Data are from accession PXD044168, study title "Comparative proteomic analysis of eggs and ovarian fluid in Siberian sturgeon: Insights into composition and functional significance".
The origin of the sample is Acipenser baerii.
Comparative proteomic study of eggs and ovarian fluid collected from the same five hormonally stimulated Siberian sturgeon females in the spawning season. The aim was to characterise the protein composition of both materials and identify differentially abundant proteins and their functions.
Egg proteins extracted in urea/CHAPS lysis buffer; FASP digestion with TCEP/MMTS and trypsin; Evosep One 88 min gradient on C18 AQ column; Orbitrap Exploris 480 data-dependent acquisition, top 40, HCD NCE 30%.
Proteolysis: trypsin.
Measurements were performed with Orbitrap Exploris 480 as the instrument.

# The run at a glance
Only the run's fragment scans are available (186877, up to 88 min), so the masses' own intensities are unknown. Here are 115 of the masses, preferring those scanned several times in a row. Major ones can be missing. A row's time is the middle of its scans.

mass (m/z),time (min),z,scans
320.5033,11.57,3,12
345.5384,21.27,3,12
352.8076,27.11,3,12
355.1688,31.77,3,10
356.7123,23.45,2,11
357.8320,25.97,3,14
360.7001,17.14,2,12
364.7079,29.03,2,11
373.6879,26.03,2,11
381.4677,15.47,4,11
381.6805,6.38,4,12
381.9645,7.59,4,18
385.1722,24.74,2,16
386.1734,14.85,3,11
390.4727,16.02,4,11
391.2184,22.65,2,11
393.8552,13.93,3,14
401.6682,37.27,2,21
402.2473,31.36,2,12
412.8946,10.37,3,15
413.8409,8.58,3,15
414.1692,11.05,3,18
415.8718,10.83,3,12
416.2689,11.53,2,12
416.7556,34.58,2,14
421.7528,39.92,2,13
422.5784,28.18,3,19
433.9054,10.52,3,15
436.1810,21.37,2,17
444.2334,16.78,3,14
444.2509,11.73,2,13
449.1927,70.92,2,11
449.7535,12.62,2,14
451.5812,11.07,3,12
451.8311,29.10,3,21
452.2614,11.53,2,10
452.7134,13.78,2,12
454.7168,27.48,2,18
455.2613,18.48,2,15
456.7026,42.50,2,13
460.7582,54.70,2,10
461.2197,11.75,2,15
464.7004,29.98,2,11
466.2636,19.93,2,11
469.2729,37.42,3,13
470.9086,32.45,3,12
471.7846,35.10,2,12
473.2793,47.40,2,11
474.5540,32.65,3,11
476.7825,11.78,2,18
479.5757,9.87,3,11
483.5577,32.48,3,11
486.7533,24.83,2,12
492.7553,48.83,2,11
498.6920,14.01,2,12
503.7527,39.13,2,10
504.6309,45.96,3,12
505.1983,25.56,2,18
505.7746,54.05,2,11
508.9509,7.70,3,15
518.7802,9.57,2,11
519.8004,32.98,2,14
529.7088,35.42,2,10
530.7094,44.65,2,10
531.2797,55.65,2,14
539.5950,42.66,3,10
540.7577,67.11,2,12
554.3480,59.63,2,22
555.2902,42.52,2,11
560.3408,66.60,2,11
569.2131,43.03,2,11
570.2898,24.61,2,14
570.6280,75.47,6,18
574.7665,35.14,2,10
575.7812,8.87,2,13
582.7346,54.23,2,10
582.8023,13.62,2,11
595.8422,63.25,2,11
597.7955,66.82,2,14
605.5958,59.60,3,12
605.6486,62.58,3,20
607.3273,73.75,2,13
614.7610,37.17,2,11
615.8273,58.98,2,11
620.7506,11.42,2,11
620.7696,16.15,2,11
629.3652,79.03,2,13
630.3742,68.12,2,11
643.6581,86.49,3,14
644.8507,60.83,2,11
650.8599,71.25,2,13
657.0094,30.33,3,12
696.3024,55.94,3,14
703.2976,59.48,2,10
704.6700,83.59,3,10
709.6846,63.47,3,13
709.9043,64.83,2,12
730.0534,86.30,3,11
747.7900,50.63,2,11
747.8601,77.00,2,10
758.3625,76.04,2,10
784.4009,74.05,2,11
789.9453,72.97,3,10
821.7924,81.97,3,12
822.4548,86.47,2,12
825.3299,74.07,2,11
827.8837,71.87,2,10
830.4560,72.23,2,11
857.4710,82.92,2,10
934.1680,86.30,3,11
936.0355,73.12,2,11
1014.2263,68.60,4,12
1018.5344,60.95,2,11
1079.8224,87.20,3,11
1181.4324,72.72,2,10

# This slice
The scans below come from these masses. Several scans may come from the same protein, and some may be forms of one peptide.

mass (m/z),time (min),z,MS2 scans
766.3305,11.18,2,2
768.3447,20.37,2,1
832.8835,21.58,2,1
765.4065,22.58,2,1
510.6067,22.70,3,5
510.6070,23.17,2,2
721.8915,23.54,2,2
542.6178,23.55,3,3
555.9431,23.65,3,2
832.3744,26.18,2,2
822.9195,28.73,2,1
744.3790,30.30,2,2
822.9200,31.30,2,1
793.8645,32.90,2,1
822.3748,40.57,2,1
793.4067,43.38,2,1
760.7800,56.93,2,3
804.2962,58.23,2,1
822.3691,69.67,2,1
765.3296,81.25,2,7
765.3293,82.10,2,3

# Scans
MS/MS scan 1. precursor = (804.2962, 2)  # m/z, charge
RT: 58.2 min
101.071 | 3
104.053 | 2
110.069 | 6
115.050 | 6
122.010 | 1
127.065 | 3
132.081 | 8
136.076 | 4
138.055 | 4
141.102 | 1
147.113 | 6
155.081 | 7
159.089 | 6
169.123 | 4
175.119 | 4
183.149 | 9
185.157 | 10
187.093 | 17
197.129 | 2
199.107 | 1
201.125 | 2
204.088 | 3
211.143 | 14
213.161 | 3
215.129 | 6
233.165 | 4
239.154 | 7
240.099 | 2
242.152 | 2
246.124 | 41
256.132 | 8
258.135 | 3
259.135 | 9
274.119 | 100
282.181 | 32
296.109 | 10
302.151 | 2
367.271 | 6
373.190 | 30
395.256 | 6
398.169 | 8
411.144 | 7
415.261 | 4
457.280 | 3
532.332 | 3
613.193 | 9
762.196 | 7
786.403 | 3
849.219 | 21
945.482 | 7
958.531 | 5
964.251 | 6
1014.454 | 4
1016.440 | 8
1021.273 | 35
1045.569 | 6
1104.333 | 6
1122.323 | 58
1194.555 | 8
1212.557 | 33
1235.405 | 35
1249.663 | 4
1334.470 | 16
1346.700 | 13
Labelled peaks: y_1 = 147.113, internal VI = 213.161, a_2 = 246.124, b_2 = 274.119, y_2 = 296.109, b_3 = 373.190, y_3 = 411.144, y_5 = 613.193, y_6 = 762.196, y_7 = 849.219, y_8 = 964.251, y_9 = 1021.273, y_10 = 1122.323, y_11 = 1235.405, y_12 = 1334.470
Match: SWVITGDSC(mmts)SDDC(mmts)K
Probability correct: 99%
Protein: a variant or close relative of Vitellogenin-like (AOXY_G13922, A0AAD8G1Q3, Acipenser oxyrinchus)

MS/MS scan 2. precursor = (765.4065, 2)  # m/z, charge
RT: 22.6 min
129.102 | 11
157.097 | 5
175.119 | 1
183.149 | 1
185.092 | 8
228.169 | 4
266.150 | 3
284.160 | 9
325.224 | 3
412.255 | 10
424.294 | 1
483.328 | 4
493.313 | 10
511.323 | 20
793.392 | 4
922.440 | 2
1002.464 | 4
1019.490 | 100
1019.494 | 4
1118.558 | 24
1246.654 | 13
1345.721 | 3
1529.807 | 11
Labelled peaks: a_2 = 157.097, y_1 = 175.119, b_2 = 185.092, internal VK = 228.169, b_3-H2O = 266.150, b_3 = 284.160, internal PVK = 325.224, b_4 = 412.255, internal PVKV = 424.294, a_5 = 483.328, b_5-H2O = 493.313, b_5 = 511.323, y_6 = 793.392, y_7 = 922.440, y_8-NH3 = 1002.464, y_8 = 1019.490, y_9 = 1118.558, y_10 = 1246.654, y_11 = 1345.721, precursor = 1529.807
Match: SPVKVPETQFQNR
Probability correct: 99%
Protein: a variant or close relative of Vitellogenin-like (AOXY_G13922, A0AAD8G1Q3, Acipenser oxyrinchus)

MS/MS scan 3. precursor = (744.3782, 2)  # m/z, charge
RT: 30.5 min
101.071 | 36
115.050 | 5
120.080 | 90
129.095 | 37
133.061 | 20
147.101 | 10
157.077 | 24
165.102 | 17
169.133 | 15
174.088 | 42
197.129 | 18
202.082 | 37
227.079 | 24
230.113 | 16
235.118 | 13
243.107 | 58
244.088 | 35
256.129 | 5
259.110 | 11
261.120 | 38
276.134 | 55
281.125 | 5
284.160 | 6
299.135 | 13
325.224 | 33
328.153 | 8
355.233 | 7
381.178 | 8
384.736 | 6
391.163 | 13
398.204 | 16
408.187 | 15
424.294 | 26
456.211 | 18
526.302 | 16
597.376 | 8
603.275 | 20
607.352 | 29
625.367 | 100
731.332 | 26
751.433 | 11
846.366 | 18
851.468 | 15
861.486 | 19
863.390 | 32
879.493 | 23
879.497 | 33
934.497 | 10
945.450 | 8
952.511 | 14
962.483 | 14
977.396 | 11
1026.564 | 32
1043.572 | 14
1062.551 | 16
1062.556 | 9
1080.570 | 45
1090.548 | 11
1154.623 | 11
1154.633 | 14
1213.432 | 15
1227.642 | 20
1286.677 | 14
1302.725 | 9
Labelled peaks: immonium Q = 101.071, y_1-H2O = 115.050, immonium F = 120.080, y_1 = 133.061, internal PV-CO = 169.133, a_2 = 174.088, internal PV = 197.129, b_2 = 202.082, internal TQ = 230.113, y_2 = 261.120, internal QF = 276.134, b_3-H2O = 281.125, internal SPV = 284.160, b_3 = 299.135, internal PVK = 325.224, internal PET = 328.153, b_4-NH3 = 381.178, y_3-NH3 = 391.163, b_4 = 398.204, y_3 = 408.187, internal PVKV = 424.294, internal PETQ = 456.211, b_5 = 526.302, a_6 = 597.376, internal PETQF = 603.275, b_6-H2O = 607.352, b_6 = 625.367, internal PETQFQ = 731.332, y_7-NH3 = 846.366, b_8 = 851.468, y_7 = 863.390, b_9-H2O = 934.497, b_9 = 952.511, b_10-H2O = 1062.556, b_10 = 1080.570, y_9 = 1090.548, b_11 = 1227.642, y_11 = 1286.677
Match: NSPVKVPETQFQN
Probability correct: 99%
Protein: a variant or close relative of Vitellogenin-like (AOXY_G13922, A0AAD8G1Q3, Acipenser oxyrinchus)

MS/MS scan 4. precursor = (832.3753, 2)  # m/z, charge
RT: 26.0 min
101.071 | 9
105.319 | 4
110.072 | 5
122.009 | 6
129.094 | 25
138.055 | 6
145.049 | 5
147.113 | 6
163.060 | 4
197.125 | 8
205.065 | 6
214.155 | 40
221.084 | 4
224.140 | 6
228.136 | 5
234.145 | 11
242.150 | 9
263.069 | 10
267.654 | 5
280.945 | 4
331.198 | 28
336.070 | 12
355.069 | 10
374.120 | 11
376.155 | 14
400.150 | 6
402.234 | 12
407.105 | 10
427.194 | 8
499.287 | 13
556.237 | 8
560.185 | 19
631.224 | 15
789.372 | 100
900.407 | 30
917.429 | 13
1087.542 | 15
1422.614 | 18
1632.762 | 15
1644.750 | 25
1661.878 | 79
Labelled peaks: a_1 = 101.071, y_1 = 147.113, a_2 = 214.155, b_2-H2O = 224.140, internal VQ = 228.136, y_2 = 234.145, b_2 = 242.150, internal C(mmts)AD = 336.070, b_3-NH3 = 374.120, internal C(mmts)ADA = 407.105, internal QPSN = 427.194, internal PSNQE = 556.237, b_5-NH3 = 560.185, b_6-NH3 = 631.224, y_7 = 789.372, y_8-NH3 = 900.407, y_8 = 917.429, y_10 = 1087.542, y_13 = 1422.614
Match: QIC(mmts)ADAVQPSNQESK
Probability correct: 90%
Protein: a variant or close relative of Vitellogenin-like (AOXY_G13922, A0AAD8G1Q3, Acipenser oxyrinchus)

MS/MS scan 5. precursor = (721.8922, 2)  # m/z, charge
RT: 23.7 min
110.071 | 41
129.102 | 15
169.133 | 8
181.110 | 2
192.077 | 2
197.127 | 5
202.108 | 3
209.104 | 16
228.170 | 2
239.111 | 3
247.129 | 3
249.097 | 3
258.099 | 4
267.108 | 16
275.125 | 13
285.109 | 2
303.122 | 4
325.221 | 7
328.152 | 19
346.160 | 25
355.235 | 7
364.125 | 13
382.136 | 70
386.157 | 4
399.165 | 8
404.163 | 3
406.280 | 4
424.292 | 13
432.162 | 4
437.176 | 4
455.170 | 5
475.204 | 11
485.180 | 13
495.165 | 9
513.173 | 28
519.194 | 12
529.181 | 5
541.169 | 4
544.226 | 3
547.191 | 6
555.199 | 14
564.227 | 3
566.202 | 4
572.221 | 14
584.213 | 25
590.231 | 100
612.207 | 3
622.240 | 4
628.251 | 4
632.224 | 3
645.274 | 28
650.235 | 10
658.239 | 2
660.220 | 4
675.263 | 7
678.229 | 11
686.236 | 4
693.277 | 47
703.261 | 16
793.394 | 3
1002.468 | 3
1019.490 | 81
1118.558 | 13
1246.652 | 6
Relative to scan 2, the neutral mass is about 87.03 Da lighter. Shared peaks include that scan's y_6, y_8, y_9 and y_10. Moved by the same mass: scan 2's b_3 to 197.127 (b_2 here), b_4 to 325.221 (b_3 here), b_5 to 424.292 (b_4 here).
Labelled peaks: a_2 = 169.133, b_2 = 197.127, b_3 = 325.221, b_4-H2O = 406.280, b_4 = 424.292, y_6 = 793.394, y_8-NH3 = 1002.468, y_8 = 1019.490, y_9 = 1118.558, y_10 = 1246.652
Match: PVKVPETQFQNR
Probability correct: 65%
Next best: anything else - 35%
Protein: a variant or close relative of Vitellogenin-like (AOXY_G13922, A0AAD8G1Q3, Acipenser oxyrinchus), if the peptide is right

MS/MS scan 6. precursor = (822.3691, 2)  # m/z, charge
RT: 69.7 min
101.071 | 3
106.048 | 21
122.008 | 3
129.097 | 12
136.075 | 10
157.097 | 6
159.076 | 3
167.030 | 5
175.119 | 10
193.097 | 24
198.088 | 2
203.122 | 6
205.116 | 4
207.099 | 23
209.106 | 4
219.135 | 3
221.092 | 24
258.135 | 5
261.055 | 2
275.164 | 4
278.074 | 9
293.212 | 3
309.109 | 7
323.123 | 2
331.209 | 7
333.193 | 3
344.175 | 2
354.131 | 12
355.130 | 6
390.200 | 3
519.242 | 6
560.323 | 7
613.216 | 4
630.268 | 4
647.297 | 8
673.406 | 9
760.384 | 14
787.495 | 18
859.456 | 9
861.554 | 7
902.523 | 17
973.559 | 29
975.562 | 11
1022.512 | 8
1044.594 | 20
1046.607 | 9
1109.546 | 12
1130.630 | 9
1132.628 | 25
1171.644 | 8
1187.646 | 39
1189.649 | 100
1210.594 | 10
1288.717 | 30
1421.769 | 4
Labelled peaks: immonium Q = 101.071, immonium Y = 136.075, b_2 = 157.097, y_3 = 390.200, y_4 = 519.242, y_5-NH3 = 630.268, y_5 = 647.297, y_6 = 760.384, y_7 = 859.456, y_8 = 1022.512, y_9 = 1109.546, y_10 = 1210.594
Match: GVC(mmts)QTSYVIQEDQK
Probability correct: 90%
Protein: a variant or close relative of Vitellogenin-like (AOXY_G13922, A0AAD8G1Q3, Acipenser oxyrinchus)

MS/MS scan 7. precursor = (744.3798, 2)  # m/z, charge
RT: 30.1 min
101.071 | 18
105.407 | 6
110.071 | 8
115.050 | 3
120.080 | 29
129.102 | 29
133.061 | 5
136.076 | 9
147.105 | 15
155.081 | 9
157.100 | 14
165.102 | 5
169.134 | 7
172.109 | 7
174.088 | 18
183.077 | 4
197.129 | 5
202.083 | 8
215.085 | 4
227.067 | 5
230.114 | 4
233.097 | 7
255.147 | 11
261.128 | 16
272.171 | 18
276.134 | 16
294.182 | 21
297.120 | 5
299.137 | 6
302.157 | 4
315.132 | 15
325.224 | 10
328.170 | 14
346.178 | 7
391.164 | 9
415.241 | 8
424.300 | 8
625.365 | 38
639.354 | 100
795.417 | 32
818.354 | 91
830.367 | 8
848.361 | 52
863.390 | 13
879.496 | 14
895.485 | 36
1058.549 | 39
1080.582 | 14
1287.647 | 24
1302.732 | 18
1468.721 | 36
Same precursor as scan 3 and at about the same time. Shared peaks include that scan's b_2, b_3, b_6, b_10, y_1 and y_7.
Labelled peaks: immonium Q = 101.071, y_1-H2O = 115.050, immonium F = 120.080, y_1 = 133.061, a_2 = 174.088, b_2 = 202.083, b_3 = 299.137, y_3-NH3 = 391.164, b_6 = 625.365, y_7 = 863.390, b_10 = 1080.582
Match: NSPVKVPETQFQN
Probability correct: 50%
Next best: anything else - 50%
Protein: a variant or close relative of Vitellogenin-like (AOXY_G13922, A0AAD8G1Q3, Acipenser oxyrinchus), if the peptide is right

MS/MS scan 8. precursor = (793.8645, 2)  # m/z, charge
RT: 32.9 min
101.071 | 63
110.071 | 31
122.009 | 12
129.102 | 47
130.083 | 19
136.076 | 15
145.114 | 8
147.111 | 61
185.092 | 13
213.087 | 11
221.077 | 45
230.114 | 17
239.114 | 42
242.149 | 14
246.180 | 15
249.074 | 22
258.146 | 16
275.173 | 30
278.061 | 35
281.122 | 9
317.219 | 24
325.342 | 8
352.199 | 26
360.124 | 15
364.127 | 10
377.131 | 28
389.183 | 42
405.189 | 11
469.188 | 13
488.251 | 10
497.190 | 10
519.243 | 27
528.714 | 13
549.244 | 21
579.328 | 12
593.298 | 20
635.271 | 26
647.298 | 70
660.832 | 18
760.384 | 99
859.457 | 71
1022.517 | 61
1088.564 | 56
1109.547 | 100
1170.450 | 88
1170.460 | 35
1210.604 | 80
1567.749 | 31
Against scan 6, the neutral mass is about 57.01 Da lighter. The peaks in common include that scan's y_4, y_5, y_6, y_7, y_8, y_9 and y_10.
Labelled peaks: immonium Q = 101.071, y_1-H2O = 129.102, immonium Y = 136.076, y_1 = 147.111, a_2 = 221.077, internal QT = 230.114, internal IQ = 242.149, b_2 = 249.074, y_2-NH3 = 258.146, y_2 = 275.173, internal C(mmts)Q = 278.061, b_3 = 377.131, y_4 = 519.243, y_5 = 647.298, y_11-H2O++ = 660.832, y_6 = 760.384, y_7 = 859.457, y_8 = 1022.517, y_9 = 1109.547, y_10 = 1210.604
Match: VC(mmts)QTSYVIQEDQK
Probability correct: 99%
Protein: a variant or close relative of Vitellogenin-like (AOXY_G13922, A0AAD8G1Q3, Acipenser oxyrinchus)

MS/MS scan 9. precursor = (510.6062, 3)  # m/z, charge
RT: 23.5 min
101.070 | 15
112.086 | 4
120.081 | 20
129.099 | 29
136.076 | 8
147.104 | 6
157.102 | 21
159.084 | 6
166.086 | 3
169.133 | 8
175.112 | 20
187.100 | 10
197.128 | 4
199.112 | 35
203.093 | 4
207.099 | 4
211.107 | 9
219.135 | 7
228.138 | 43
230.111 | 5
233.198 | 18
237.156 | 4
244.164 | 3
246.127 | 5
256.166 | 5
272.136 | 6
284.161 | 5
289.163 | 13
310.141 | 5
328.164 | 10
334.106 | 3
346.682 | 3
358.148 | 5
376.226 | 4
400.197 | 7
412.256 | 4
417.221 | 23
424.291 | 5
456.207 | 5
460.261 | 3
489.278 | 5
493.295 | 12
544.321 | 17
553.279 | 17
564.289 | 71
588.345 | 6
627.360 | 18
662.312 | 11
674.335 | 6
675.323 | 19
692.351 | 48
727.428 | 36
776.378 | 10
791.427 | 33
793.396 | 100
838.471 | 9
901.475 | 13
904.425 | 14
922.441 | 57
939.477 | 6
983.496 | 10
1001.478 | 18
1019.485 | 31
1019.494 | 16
The same neutral mass as scan 2, in a different charge state. Shared peaks include scan 2's b_3, b_4, y_6, y_7 and y_8.
Labelled peaks: immonium Q = 101.070, immonium R-NH3 = 112.086, immonium F = 120.081, internal PV-CO = 169.133, internal PV = 197.128, b_5++ = 256.166, y_2-NH3 = 272.136, b_3 = 284.161, y_2 = 289.163, y_5++ = 346.682, y_3-NH3 = 400.197, b_4 = 412.256, y_3 = 417.221, internal PVKV = 424.291, internal PETQ = 456.207, y_4 = 564.289, y_5-NH3 = 675.323, y_5 = 692.351, y_6-NH3 = 776.378, y_6 = 793.396, b_8 = 838.471, y_7-H2O = 904.425, y_7 = 922.441, y_8-H2O = 1001.478, y_8 = 1019.494
Match: SPVKVPETQFQNR
Probability correct: 99%
Protein: a variant or close relative of Vitellogenin-like (AOXY_G13922, A0AAD8G1Q3, Acipenser oxyrinchus)

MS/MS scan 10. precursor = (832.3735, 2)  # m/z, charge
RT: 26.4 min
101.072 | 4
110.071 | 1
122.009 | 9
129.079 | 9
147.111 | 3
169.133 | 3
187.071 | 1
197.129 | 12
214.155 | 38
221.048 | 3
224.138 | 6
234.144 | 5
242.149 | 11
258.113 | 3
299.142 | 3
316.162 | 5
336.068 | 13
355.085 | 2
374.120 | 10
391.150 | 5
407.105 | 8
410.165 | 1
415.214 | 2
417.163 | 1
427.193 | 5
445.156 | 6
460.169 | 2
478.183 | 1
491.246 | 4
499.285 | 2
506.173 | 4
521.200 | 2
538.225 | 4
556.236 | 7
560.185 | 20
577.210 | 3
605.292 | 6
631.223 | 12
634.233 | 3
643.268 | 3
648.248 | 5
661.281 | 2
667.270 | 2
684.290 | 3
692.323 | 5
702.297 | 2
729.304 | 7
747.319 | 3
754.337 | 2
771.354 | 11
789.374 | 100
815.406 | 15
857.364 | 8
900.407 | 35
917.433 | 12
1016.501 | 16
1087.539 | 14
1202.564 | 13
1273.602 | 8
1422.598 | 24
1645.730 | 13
Same precursor as scan 4 and at about the same time. The peaks in common include that scan's b_2, y_1, y_2, y_7, y_8, y_10 and y_13.
Labelled peaks: a_1 = 101.072, y_1 = 147.111, internal AD = 187.071, a_2 = 214.155, b_2-H2O = 224.138, y_2 = 234.144, b_2 = 242.149, internal C(mmts)AD = 336.068, b_3-NH3 = 374.120, b_3 = 391.150, internal C(mmts)ADA = 407.105, internal QPSN = 427.193, b_4-NH3 = 445.156, y_4 = 491.246, internal PSNQE = 556.236, b_5-NH3 = 560.185, b_5 = 577.210, y_5 = 605.292, b_6-NH3 = 631.223, internal PSNQES = 643.268, b_6 = 648.248, y_6 = 692.323, b_7-H2O = 729.304, b_7 = 747.319, y_7 = 789.374, b_8-H2O = 857.364, y_8-NH3 = 900.407, y_8 = 917.433, y_9 = 1016.501, y_10 = 1087.539, y_11 = 1202.564, y_12 = 1273.602, y_13 = 1422.598
Match: QIC(mmts)ADAVQPSNQESK
Probability correct: 99%
Protein: a variant or close relative of Vitellogenin-like (AOXY_G13922, A0AAD8G1Q3, Acipenser oxyrinchus)

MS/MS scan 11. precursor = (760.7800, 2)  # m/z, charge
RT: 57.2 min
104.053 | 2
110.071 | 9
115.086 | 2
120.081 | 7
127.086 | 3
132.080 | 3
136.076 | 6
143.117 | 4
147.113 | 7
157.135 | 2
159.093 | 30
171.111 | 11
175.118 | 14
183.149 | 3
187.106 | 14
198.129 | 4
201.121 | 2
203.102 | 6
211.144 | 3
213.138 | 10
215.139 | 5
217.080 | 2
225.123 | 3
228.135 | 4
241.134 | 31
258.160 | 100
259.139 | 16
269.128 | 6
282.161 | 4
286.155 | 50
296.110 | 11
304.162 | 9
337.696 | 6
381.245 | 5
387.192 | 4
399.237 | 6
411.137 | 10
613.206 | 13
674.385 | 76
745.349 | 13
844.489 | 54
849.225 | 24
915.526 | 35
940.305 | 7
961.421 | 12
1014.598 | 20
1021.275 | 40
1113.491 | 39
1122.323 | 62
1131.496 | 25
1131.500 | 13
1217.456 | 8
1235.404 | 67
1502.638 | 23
Against scan 1, this peptide measures about 87.03 Da lighter. Shared peaks include scan 1's y_1, y_2, y_3, y_7, y_9, y_10 and y_11. Shifted by that mass: scan 1's b_3 to 286.155 (b_2 here).
Labelled peaks: y_1 = 147.113, immonium W = 159.093, internal IT = 215.139, a_2 = 258.160, b_2 = 286.155, y_2 = 296.110, b_3 = 399.237, y_3 = 411.137, y_7 = 849.225, y_9 = 1021.275, y_10 = 1122.323, y_11 = 1235.404
Match: WVITGDSC(mmts)SDDC(mmts)K
Probability correct: 99%
Protein: a variant or close relative of Vitellogenin-like (AOXY_G13922, A0AAD8G1Q3, Acipenser oxyrinchus)

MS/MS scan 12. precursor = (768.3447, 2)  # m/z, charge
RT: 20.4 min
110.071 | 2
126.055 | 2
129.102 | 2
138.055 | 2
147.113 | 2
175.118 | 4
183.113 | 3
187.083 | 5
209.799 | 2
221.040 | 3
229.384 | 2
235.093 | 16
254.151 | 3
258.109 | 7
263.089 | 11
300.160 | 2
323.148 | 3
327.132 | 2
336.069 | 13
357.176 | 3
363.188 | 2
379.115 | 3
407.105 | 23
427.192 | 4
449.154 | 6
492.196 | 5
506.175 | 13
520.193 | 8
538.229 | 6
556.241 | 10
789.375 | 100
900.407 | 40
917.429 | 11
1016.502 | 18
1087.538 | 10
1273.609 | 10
Compared with scan 10, the neutral mass is about 128.06 Da lighter. Shared peaks include that scan's y_1, y_7, y_8, y_9, y_10 and y_12. Shifted by that mass: that scan's b_3 to 263.089 (b_2 here), b_5 to 449.154 (b_4 here), b_6 to 520.193 (b_5 here), y_4 to 363.188 (y_3 here).
Labelled peaks: y_1-H2O = 129.102, y_1 = 147.113, internal C(mmts)A = 221.040, a_2 = 235.093, internal QE = 258.109, b_2 = 263.089, internal C(mmts)AD = 336.069, internal ADAV = 357.176, y_3 = 363.188, internal C(mmts)ADA = 407.105, internal QPSN = 427.192, b_4 = 449.154, a_5 = 492.196, b_5 = 520.193, internal PSNQE = 556.241, y_7 = 789.375, y_8-NH3 = 900.407, y_8 = 917.429, y_9 = 1016.502, y_10 = 1087.538, y_12 = 1273.609
Match: IC(mmts)ADAVQPSNQESK
Probability correct: 99%
Protein: a variant or close relative of Vitellogenin-like (AOXY_G13922, A0AAD8G1Q3, Acipenser oxyrinchus)

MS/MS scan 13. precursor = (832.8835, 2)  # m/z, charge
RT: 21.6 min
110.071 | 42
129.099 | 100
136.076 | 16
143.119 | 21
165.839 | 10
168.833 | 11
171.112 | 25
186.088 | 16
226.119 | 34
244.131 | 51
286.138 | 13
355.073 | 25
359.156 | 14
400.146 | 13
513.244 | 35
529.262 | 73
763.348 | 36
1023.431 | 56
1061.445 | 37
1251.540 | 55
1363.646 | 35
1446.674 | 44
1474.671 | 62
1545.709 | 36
Labelled peaks: immonium H = 110.071, immonium Y = 136.076, a_2 = 143.119, b_2 = 171.112, internal GQ = 186.088, internal DK = 244.131, b_3 = 286.138, y_4-NH3 = 359.156, y_5 = 513.244, b_5 = 529.262, y_7 = 763.348, y_9 = 1023.431, y_11 = 1251.540, a_13 = 1446.674, b_13 = 1474.671, b_14 = 1545.709
Match: VADKDIEMYSHGQAT
Probability correct: 99%
Protein: a variant or close relative of Vitellogenin-like (AOXY_G13922, A0AAD8G1Q3, Acipenser oxyrinchus)

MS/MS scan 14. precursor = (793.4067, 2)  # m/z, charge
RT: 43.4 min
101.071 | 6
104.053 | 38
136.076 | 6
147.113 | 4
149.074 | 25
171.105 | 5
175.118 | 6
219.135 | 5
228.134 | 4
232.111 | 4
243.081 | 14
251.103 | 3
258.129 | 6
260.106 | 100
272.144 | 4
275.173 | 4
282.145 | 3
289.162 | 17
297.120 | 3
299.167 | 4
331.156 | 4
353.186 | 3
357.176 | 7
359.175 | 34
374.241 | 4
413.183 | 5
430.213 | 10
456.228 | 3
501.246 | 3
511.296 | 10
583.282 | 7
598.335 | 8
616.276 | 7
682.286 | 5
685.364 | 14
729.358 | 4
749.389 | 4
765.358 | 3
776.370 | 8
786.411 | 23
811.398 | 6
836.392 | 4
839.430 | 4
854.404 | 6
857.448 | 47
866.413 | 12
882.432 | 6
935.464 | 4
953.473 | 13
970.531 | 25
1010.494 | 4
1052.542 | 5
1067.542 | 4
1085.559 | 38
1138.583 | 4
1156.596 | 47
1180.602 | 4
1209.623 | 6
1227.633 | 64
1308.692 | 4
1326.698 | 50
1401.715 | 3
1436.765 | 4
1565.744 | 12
Labelled peaks: immonium Q = 101.071, immonium M = 104.053, y_1 = 147.113, internal QV = 228.134, a_2 = 232.111, b_2-NH3 = 243.081, b_2 = 260.106, y_2 = 275.173, internal VAAD = 357.176, b_3 = 359.175, y_3 = 374.241, b_4-NH3 = 413.183, b_4 = 430.213, b_5 = 501.246, y_4 = 511.296, y_5 = 598.335, b_6 = 616.276, y_6 = 685.364, b_7 = 729.358, y_7 = 786.411, y_8-H2O = 839.430, y_8 = 857.448, y_9 = 970.531, y_10-H2O = 1067.542, y_10 = 1085.559, y_11-H2O = 1138.583, y_11 = 1156.596, y_12-H2O = 1209.623, y_12 = 1227.633, y_13-H2O = 1308.692, y_13 = 1326.698
Match: MQVAADIATSSHVQK
Probability correct: 99%
Protein: a variant or close relative of Vitellogenin-like (AOXY_G13922, A0AAD8G1Q3, Acipenser oxyrinchus)

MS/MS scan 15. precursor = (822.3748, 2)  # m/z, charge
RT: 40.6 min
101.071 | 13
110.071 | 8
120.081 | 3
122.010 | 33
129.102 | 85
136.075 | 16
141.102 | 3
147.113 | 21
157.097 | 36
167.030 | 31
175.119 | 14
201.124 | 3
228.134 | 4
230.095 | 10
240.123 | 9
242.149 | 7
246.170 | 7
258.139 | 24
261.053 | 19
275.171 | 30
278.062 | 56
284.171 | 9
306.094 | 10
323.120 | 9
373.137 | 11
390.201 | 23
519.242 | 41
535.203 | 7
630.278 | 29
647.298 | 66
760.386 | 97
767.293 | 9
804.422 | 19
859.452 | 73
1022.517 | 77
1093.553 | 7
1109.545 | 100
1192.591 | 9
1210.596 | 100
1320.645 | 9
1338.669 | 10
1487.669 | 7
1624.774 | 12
The same precursor as scan 6, but 29 min earlier. The peaks in common include that scan's y_3, y_4, y_5, y_6, y_7, y_8, y_9 and y_10.
Labelled peaks: immonium Q = 101.071, a_2 = 129.102, immonium Y = 136.075, y_1 = 147.113, b_2 = 157.097, internal IQ = 242.149, y_2 = 275.171, internal C(mmts)Q = 278.062, b_3 = 306.094, internal QED = 373.137, y_3 = 390.201, y_4 = 519.242, b_5 = 535.203, y_5-NH3 = 630.278, y_5 = 647.298, y_6 = 760.386, b_7-H2O = 767.293, y_7 = 859.452, y_8 = 1022.517, y_9 = 1109.545, y_10-H2O = 1192.591, y_10 = 1210.596, y_11-H2O = 1320.645, y_11 = 1338.669, y_12 = 1487.669
Match: GVC(mmts)QTSYVIQEDQK
Probability correct: 99%
Protein: a variant or close relative of Vitellogenin-like (AOXY_G13922, A0AAD8G1Q3, Acipenser oxyrinchus)

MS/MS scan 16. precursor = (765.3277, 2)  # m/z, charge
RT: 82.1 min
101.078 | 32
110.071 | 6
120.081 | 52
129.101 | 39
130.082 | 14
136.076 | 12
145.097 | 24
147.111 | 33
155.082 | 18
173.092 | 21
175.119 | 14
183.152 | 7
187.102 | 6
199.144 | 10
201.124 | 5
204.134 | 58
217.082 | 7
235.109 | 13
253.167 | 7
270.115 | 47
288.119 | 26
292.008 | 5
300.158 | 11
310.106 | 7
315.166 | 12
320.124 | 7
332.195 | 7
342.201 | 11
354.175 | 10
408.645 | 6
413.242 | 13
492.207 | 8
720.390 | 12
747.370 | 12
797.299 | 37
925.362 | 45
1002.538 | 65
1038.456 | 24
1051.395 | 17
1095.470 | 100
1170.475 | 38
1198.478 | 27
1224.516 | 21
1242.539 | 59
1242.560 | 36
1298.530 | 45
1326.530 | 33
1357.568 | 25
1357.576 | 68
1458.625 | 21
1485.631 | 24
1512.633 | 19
Labelled peaks: nothing assigned
Match: no reliable match

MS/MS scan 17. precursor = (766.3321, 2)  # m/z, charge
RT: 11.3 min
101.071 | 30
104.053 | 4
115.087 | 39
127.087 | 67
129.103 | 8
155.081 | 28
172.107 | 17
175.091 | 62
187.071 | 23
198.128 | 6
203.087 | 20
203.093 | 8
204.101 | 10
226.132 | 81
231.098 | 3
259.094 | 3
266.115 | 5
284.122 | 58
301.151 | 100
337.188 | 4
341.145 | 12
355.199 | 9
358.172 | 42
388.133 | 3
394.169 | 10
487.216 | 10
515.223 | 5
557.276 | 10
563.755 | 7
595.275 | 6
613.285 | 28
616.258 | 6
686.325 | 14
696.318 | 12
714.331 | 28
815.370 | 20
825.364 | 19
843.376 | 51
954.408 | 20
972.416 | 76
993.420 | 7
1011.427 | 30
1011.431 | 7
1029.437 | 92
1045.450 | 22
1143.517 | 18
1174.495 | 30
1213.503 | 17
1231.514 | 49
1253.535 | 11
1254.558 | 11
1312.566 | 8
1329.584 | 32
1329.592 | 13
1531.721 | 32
Labelled peaks: immonium Q = 101.071, immonium M = 104.053, internal GP-CO = 127.087, internal GP = 155.081, a_2 = 175.091, y_2-NH3 = 187.071, b_2 = 203.087, y_2 = 204.101, internal ET = 231.098, internal EE = 259.094, y_3-NH3 = 284.122, y_3 = 301.151, internal PKE-H2O = 337.188, y_4-NH3 = 341.145, internal PKE = 355.199, y_4 = 358.172, internal EEE = 388.133, y_5 = 487.216, b_5 = 557.276, internal PKEEE = 613.285, y_6 = 616.258, b_6 = 686.325, internal PKEEET = 714.331, b_7 = 815.370, b_9 = 1045.450, b_10 = 1174.495, b_11-H2O = 1213.503, b_11 = 1231.514, y_12-NH3 = 1312.566, y_12 = 1329.584
Match: AMPKEEETEEGPQG
Probability correct: 99%
Protein: a variant or close relative of Vitellogenin-like (AOXY_G13922, A0AAD8G1Q3, Acipenser oxyrinchus)

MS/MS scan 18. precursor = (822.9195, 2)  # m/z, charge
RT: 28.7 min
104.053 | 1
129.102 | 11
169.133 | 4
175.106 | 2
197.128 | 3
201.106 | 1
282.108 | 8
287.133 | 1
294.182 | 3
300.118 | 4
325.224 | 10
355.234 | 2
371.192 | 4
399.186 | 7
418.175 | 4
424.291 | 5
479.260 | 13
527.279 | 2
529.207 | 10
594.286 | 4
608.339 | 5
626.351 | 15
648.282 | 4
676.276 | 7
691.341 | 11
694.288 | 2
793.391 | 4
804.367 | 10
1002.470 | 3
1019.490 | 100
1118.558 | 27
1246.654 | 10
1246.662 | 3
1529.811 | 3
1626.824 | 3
Relative to scan 2, the neutral mass is about 115.03 Da heavier. Shared peaks include scan 2's y_6, y_8, y_9 and y_10. Moved by the same mass: scan 2's b_2 to 300.118 (b_3 here), b_3 to 399.186 (b_4 here), b_4 to 527.279 (b_5 here), b_5 to 626.351 (b_6 here).
Labelled peaks: internal PV-CO = 169.133, internal PV = 197.128, b_3-H2O = 282.108, b_3 = 300.118, internal PVK = 325.224, a_4 = 371.192, b_4 = 399.186, internal PVKV = 424.291, b_5 = 527.279, b_6-H2O = 608.339, b_6 = 626.351, y_6 = 793.391, y_8-NH3 = 1002.470, y_8 = 1019.490, y_9 = 1118.558, y_10 = 1246.654, y_13 = 1529.811
Match: N(deam)SPVKVPETQFQNR
Probability correct: 90%
Protein: a variant or close relative of Vitellogenin-like (AOXY_G13922, A0AAD8G1Q3, Acipenser oxyrinchus)

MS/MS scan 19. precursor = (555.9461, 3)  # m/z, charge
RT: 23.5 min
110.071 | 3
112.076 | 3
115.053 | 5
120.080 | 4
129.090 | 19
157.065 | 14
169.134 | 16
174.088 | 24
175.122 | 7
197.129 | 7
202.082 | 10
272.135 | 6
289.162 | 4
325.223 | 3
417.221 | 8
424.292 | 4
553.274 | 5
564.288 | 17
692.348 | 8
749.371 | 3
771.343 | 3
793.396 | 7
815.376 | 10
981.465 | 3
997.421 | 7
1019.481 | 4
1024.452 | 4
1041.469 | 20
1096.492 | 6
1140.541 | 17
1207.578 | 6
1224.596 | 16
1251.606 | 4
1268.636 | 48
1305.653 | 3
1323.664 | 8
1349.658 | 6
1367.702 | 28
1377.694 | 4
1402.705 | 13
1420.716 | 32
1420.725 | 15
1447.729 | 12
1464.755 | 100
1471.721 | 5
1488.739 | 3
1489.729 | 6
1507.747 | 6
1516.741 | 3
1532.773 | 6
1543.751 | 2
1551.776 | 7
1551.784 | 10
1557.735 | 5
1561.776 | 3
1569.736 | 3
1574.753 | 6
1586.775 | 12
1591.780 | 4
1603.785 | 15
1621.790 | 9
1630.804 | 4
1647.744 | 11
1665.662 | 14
Against scan 9, this peptide measures about 136.02 Da heavier. The peaks in common include scan 9's y_2, y_3, y_4, y_5 and y_6.
Labelled peaks: immonium F = 120.080, internal PV-CO = 169.134, a_2 = 174.088, internal PV = 197.129, b_2 = 202.082, y_2-NH3 = 272.135, y_2 = 289.162, internal PVK = 325.223, y_3 = 417.221, internal PVKV = 424.292, y_4 = 564.288, y_5 = 692.348, y_6 = 793.396, y_8-NH3 = 1024.452, y_8 = 1041.469, y_9 = 1140.541, y_10-NH3 = 1251.606, y_10 = 1268.636, y_11 = 1367.702, y_12-NH3 = 1447.729, y_12 = 1464.755, y_13 = 1551.784
Match: NSPVKVPETQFQNR + a sodium ion in place of a proton (+21.982 Da) (site open)
Probability correct: 90%
Protein: a variant or close relative of Vitellogenin-like (AOXY_G13922, A0AAD8G1Q3, Acipenser oxyrinchus)

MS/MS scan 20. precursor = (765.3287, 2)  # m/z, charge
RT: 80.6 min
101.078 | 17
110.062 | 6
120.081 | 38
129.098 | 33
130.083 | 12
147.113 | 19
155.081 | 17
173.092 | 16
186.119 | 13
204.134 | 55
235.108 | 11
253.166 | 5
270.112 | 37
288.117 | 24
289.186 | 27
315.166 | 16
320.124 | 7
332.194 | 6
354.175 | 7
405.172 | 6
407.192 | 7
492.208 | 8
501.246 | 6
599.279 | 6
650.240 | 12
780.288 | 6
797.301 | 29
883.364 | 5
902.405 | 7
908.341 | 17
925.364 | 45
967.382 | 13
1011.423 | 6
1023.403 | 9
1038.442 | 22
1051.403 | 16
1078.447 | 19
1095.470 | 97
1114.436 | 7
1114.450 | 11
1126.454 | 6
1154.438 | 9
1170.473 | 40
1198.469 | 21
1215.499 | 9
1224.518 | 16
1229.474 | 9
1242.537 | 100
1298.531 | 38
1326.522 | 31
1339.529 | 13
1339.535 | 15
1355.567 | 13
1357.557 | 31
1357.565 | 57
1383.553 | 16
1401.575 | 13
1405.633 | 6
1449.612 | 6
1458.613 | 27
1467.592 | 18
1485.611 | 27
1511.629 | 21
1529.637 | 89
Labelled peaks: nothing assigned
Match: none found

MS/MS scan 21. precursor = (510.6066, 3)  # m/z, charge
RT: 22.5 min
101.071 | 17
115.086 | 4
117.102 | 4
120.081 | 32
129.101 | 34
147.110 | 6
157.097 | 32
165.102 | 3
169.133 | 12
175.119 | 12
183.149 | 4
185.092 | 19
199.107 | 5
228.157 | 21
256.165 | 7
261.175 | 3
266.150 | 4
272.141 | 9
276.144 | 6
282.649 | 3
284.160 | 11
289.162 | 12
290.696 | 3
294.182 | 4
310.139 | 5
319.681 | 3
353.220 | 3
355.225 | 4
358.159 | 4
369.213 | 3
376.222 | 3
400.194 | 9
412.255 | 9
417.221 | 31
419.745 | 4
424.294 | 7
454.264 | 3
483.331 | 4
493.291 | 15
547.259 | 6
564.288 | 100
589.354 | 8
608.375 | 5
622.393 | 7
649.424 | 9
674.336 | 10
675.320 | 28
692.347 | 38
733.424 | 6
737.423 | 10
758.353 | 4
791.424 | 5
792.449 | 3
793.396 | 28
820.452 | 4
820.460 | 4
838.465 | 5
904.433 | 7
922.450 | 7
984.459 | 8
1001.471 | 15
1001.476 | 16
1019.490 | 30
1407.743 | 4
Same neutral mass as scan 2, at another charge and at about the same time. The peaks in common include that scan's b_2, b_3, b_4, y_1, y_6 and y_8.
Labelled peaks: immonium Q = 101.071, immonium F = 120.081, a_2 = 157.097, y_1 = 175.119, b_2 = 185.092, b_5++ = 256.165, b_3-H2O = 266.150, y_4++ = 282.649, b_3 = 284.160, y_2 = 289.162, b_7++ = 369.213, y_3-NH3 = 400.194, b_4 = 412.255, y_3 = 417.221, internal PVKV = 424.294, internal KVPE = 454.264, y_4-NH3 = 547.259, y_4 = 564.288, b_6 = 608.375, y_5-NH3 = 675.320, y_5 = 692.347, b_7 = 737.423, y_6 = 793.396, b_8-H2O = 820.460, b_8 = 838.465, y_7-H2O = 904.433, y_8-H2O = 1001.476, y_8 = 1019.490
Match: SPVKVPETQFQNR
Probability correct: 99%
Protein: a variant or close relative of Vitellogenin-like (AOXY_G13922, A0AAD8G1Q3, Acipenser oxyrinchus)

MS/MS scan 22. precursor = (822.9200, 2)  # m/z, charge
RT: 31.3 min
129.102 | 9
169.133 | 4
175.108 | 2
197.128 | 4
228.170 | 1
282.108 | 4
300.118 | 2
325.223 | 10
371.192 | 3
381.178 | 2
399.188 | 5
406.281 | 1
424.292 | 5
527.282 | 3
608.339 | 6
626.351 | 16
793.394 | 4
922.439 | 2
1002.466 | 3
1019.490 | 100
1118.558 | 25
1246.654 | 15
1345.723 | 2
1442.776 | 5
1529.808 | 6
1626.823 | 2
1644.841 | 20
Same precursor as scan 18, but 3 min later. Recurring here: that scan's b_4, b_5, b_6, y_6, y_8, y_9, y_10 and y_13.
Labelled peaks: internal PV-CO = 169.133, internal PV = 197.128, internal VK = 228.170, b_3-H2O = 282.108, b_3 = 300.118, internal PVK = 325.223, a_4 = 371.192, b_4-H2O = 381.178, b_4 = 399.188, internal PVKV = 424.292, b_5 = 527.282, b_6-H2O = 608.339, b_6 = 626.351, y_6 = 793.394, y_7 = 922.439, y_8-NH3 = 1002.466, y_8 = 1019.490, y_9 = 1118.558, y_10 = 1246.654, y_11 = 1345.723, y_12 = 1442.776, y_13 = 1529.808, precursor = 1644.841
Match: N(deam)SPVKVPETQFQNR
Probability correct: 99%
Protein: a variant or close relative of Vitellogenin-like (AOXY_G13922, A0AAD8G1Q3, Acipenser oxyrinchus)

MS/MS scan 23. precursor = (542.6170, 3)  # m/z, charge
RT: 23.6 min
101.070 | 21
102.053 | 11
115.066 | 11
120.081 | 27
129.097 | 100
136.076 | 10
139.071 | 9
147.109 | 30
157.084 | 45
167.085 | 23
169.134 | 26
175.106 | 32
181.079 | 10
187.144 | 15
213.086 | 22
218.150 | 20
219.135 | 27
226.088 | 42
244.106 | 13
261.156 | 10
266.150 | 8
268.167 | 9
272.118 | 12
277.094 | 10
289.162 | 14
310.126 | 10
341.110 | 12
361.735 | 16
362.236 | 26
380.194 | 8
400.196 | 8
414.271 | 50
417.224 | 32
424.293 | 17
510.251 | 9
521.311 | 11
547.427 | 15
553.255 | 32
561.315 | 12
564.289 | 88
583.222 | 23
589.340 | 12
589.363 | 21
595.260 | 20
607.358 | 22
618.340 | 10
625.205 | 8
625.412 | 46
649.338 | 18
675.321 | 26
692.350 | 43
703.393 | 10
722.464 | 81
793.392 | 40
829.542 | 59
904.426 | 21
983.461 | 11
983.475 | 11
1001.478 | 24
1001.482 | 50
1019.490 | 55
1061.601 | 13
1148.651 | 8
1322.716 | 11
Against scan 18, this peptide measures about 19.00 Da lighter. The peaks in common include that scan's y_6 and y_8. Shifted by that mass: that scan's b_4 to 380.194, b_6 to 607.358.
Labelled peaks: immonium Q = 101.070, immonium F = 120.081, internal S(-h2o)PV = 266.150, y_2 = 289.162, b_4 = 380.194, y_3-NH3 = 400.196, y_3 = 417.224, internal PVKV = 424.293, y_8++ = 510.251, y_4 = 564.289, b_6-H2O = 589.340, b_6 = 607.358, y_5-NH3 = 675.321, y_5 = 692.350, y_6 = 793.392, y_7-H2O = 904.426, y_8-H2O = 1001.478, y_8 = 1019.490
Match: NS(-h2o)PVKVPETQFQNR
Probability correct: 80%
Next best: anything else - 20%
Protein: a variant or close relative of Vitellogenin-like (AOXY_G13922, A0AAD8G1Q3, Acipenser oxyrinchus), if the peptide is right

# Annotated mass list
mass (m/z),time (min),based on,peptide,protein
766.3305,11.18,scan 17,AMPKEEETEEGPQG,a variant or close relative of Vitellogenin-like (A0AAD8G1Q3)
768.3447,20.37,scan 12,IC(mmts)ADAVQPSNQESK,a variant or close relative of Vitellogenin-like (A0AAD8G1Q3)
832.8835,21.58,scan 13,VADKDIEMYSHGQAT,a variant or close relative of Vitellogenin-like (A0AAD8G1Q3)
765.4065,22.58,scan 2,SPVKVPETQFQNR,a variant or close relative of Vitellogenin-like (A0AAD8G1Q3)
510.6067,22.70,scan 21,SPVKVPETQFQNR,a variant or close relative of Vitellogenin-like (A0AAD8G1Q3)
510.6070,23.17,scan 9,SPVKVPETQFQNR,a variant or close relative of Vitellogenin-like (A0AAD8G1Q3)
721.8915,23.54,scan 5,PVKVPETQFQNR (uncertain),"a variant or close relative of Vitellogenin-like (A0AAD8G1Q3), if the peptide is right"
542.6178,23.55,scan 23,NS(-h2o)PVKVPETQFQNR (uncertain),"a variant or close relative of Vitellogenin-like (A0AAD8G1Q3), if the peptide is right"
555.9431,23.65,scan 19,NSPVKVPETQFQNR with a sodium ion in place of a proton (+21.982 Da) (unlocalised),a variant or close relative of Vitellogenin-like (A0AAD8G1Q3)
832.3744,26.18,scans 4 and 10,QIC(mmts)ADAVQPSNQESK,a variant or close relative of Vitellogenin-like (A0AAD8G1Q3)
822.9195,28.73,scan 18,N(deam)SPVKVPETQFQNR,a variant or close relative of Vitellogenin-like (A0AAD8G1Q3)
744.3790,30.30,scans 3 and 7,NSPVKVPETQFQN,a variant or close relative of Vitellogenin-like (A0AAD8G1Q3)
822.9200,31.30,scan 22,N(deam)SPVKVPETQFQNR,a variant or close relative of Vitellogenin-like (A0AAD8G1Q3)
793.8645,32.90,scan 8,VC(mmts)QTSYVIQEDQK,a variant or close relative of Vitellogenin-like (A0AAD8G1Q3)
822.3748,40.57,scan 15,GVC(mmts)QTSYVIQEDQK,a variant or close relative of Vitellogenin-like (A0AAD8G1Q3)
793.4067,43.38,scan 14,MQVAADIATSSHVQK,a variant or close relative of Vitellogenin-like (A0AAD8G1Q3)
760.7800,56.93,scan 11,WVITGDSC(mmts)SDDC(mmts)K,a variant or close relative of Vitellogenin-like (A0AAD8G1Q3)
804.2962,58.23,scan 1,SWVITGDSC(mmts)SDDC(mmts)K,a variant or close relative of Vitellogenin-like (A0AAD8G1Q3)
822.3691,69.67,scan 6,GVC(mmts)QTSYVIQEDQK,a variant or close relative of Vitellogenin-like (A0AAD8G1Q3)
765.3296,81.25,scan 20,unknown,-
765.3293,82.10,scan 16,unknown,-

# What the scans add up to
- Scans 1, 2, 3, 4, 6, 8, 9, 10, 11, 12, 13, 14, 15, 17, 18, 19, 21 and 22: 12 peptides of Vitellogenin-like (AOXY_G13922, A0AAD8G1Q3, Acipenser oxyrinchus) or of its close relatives. Scans 5, 7 and 23 may belong here too.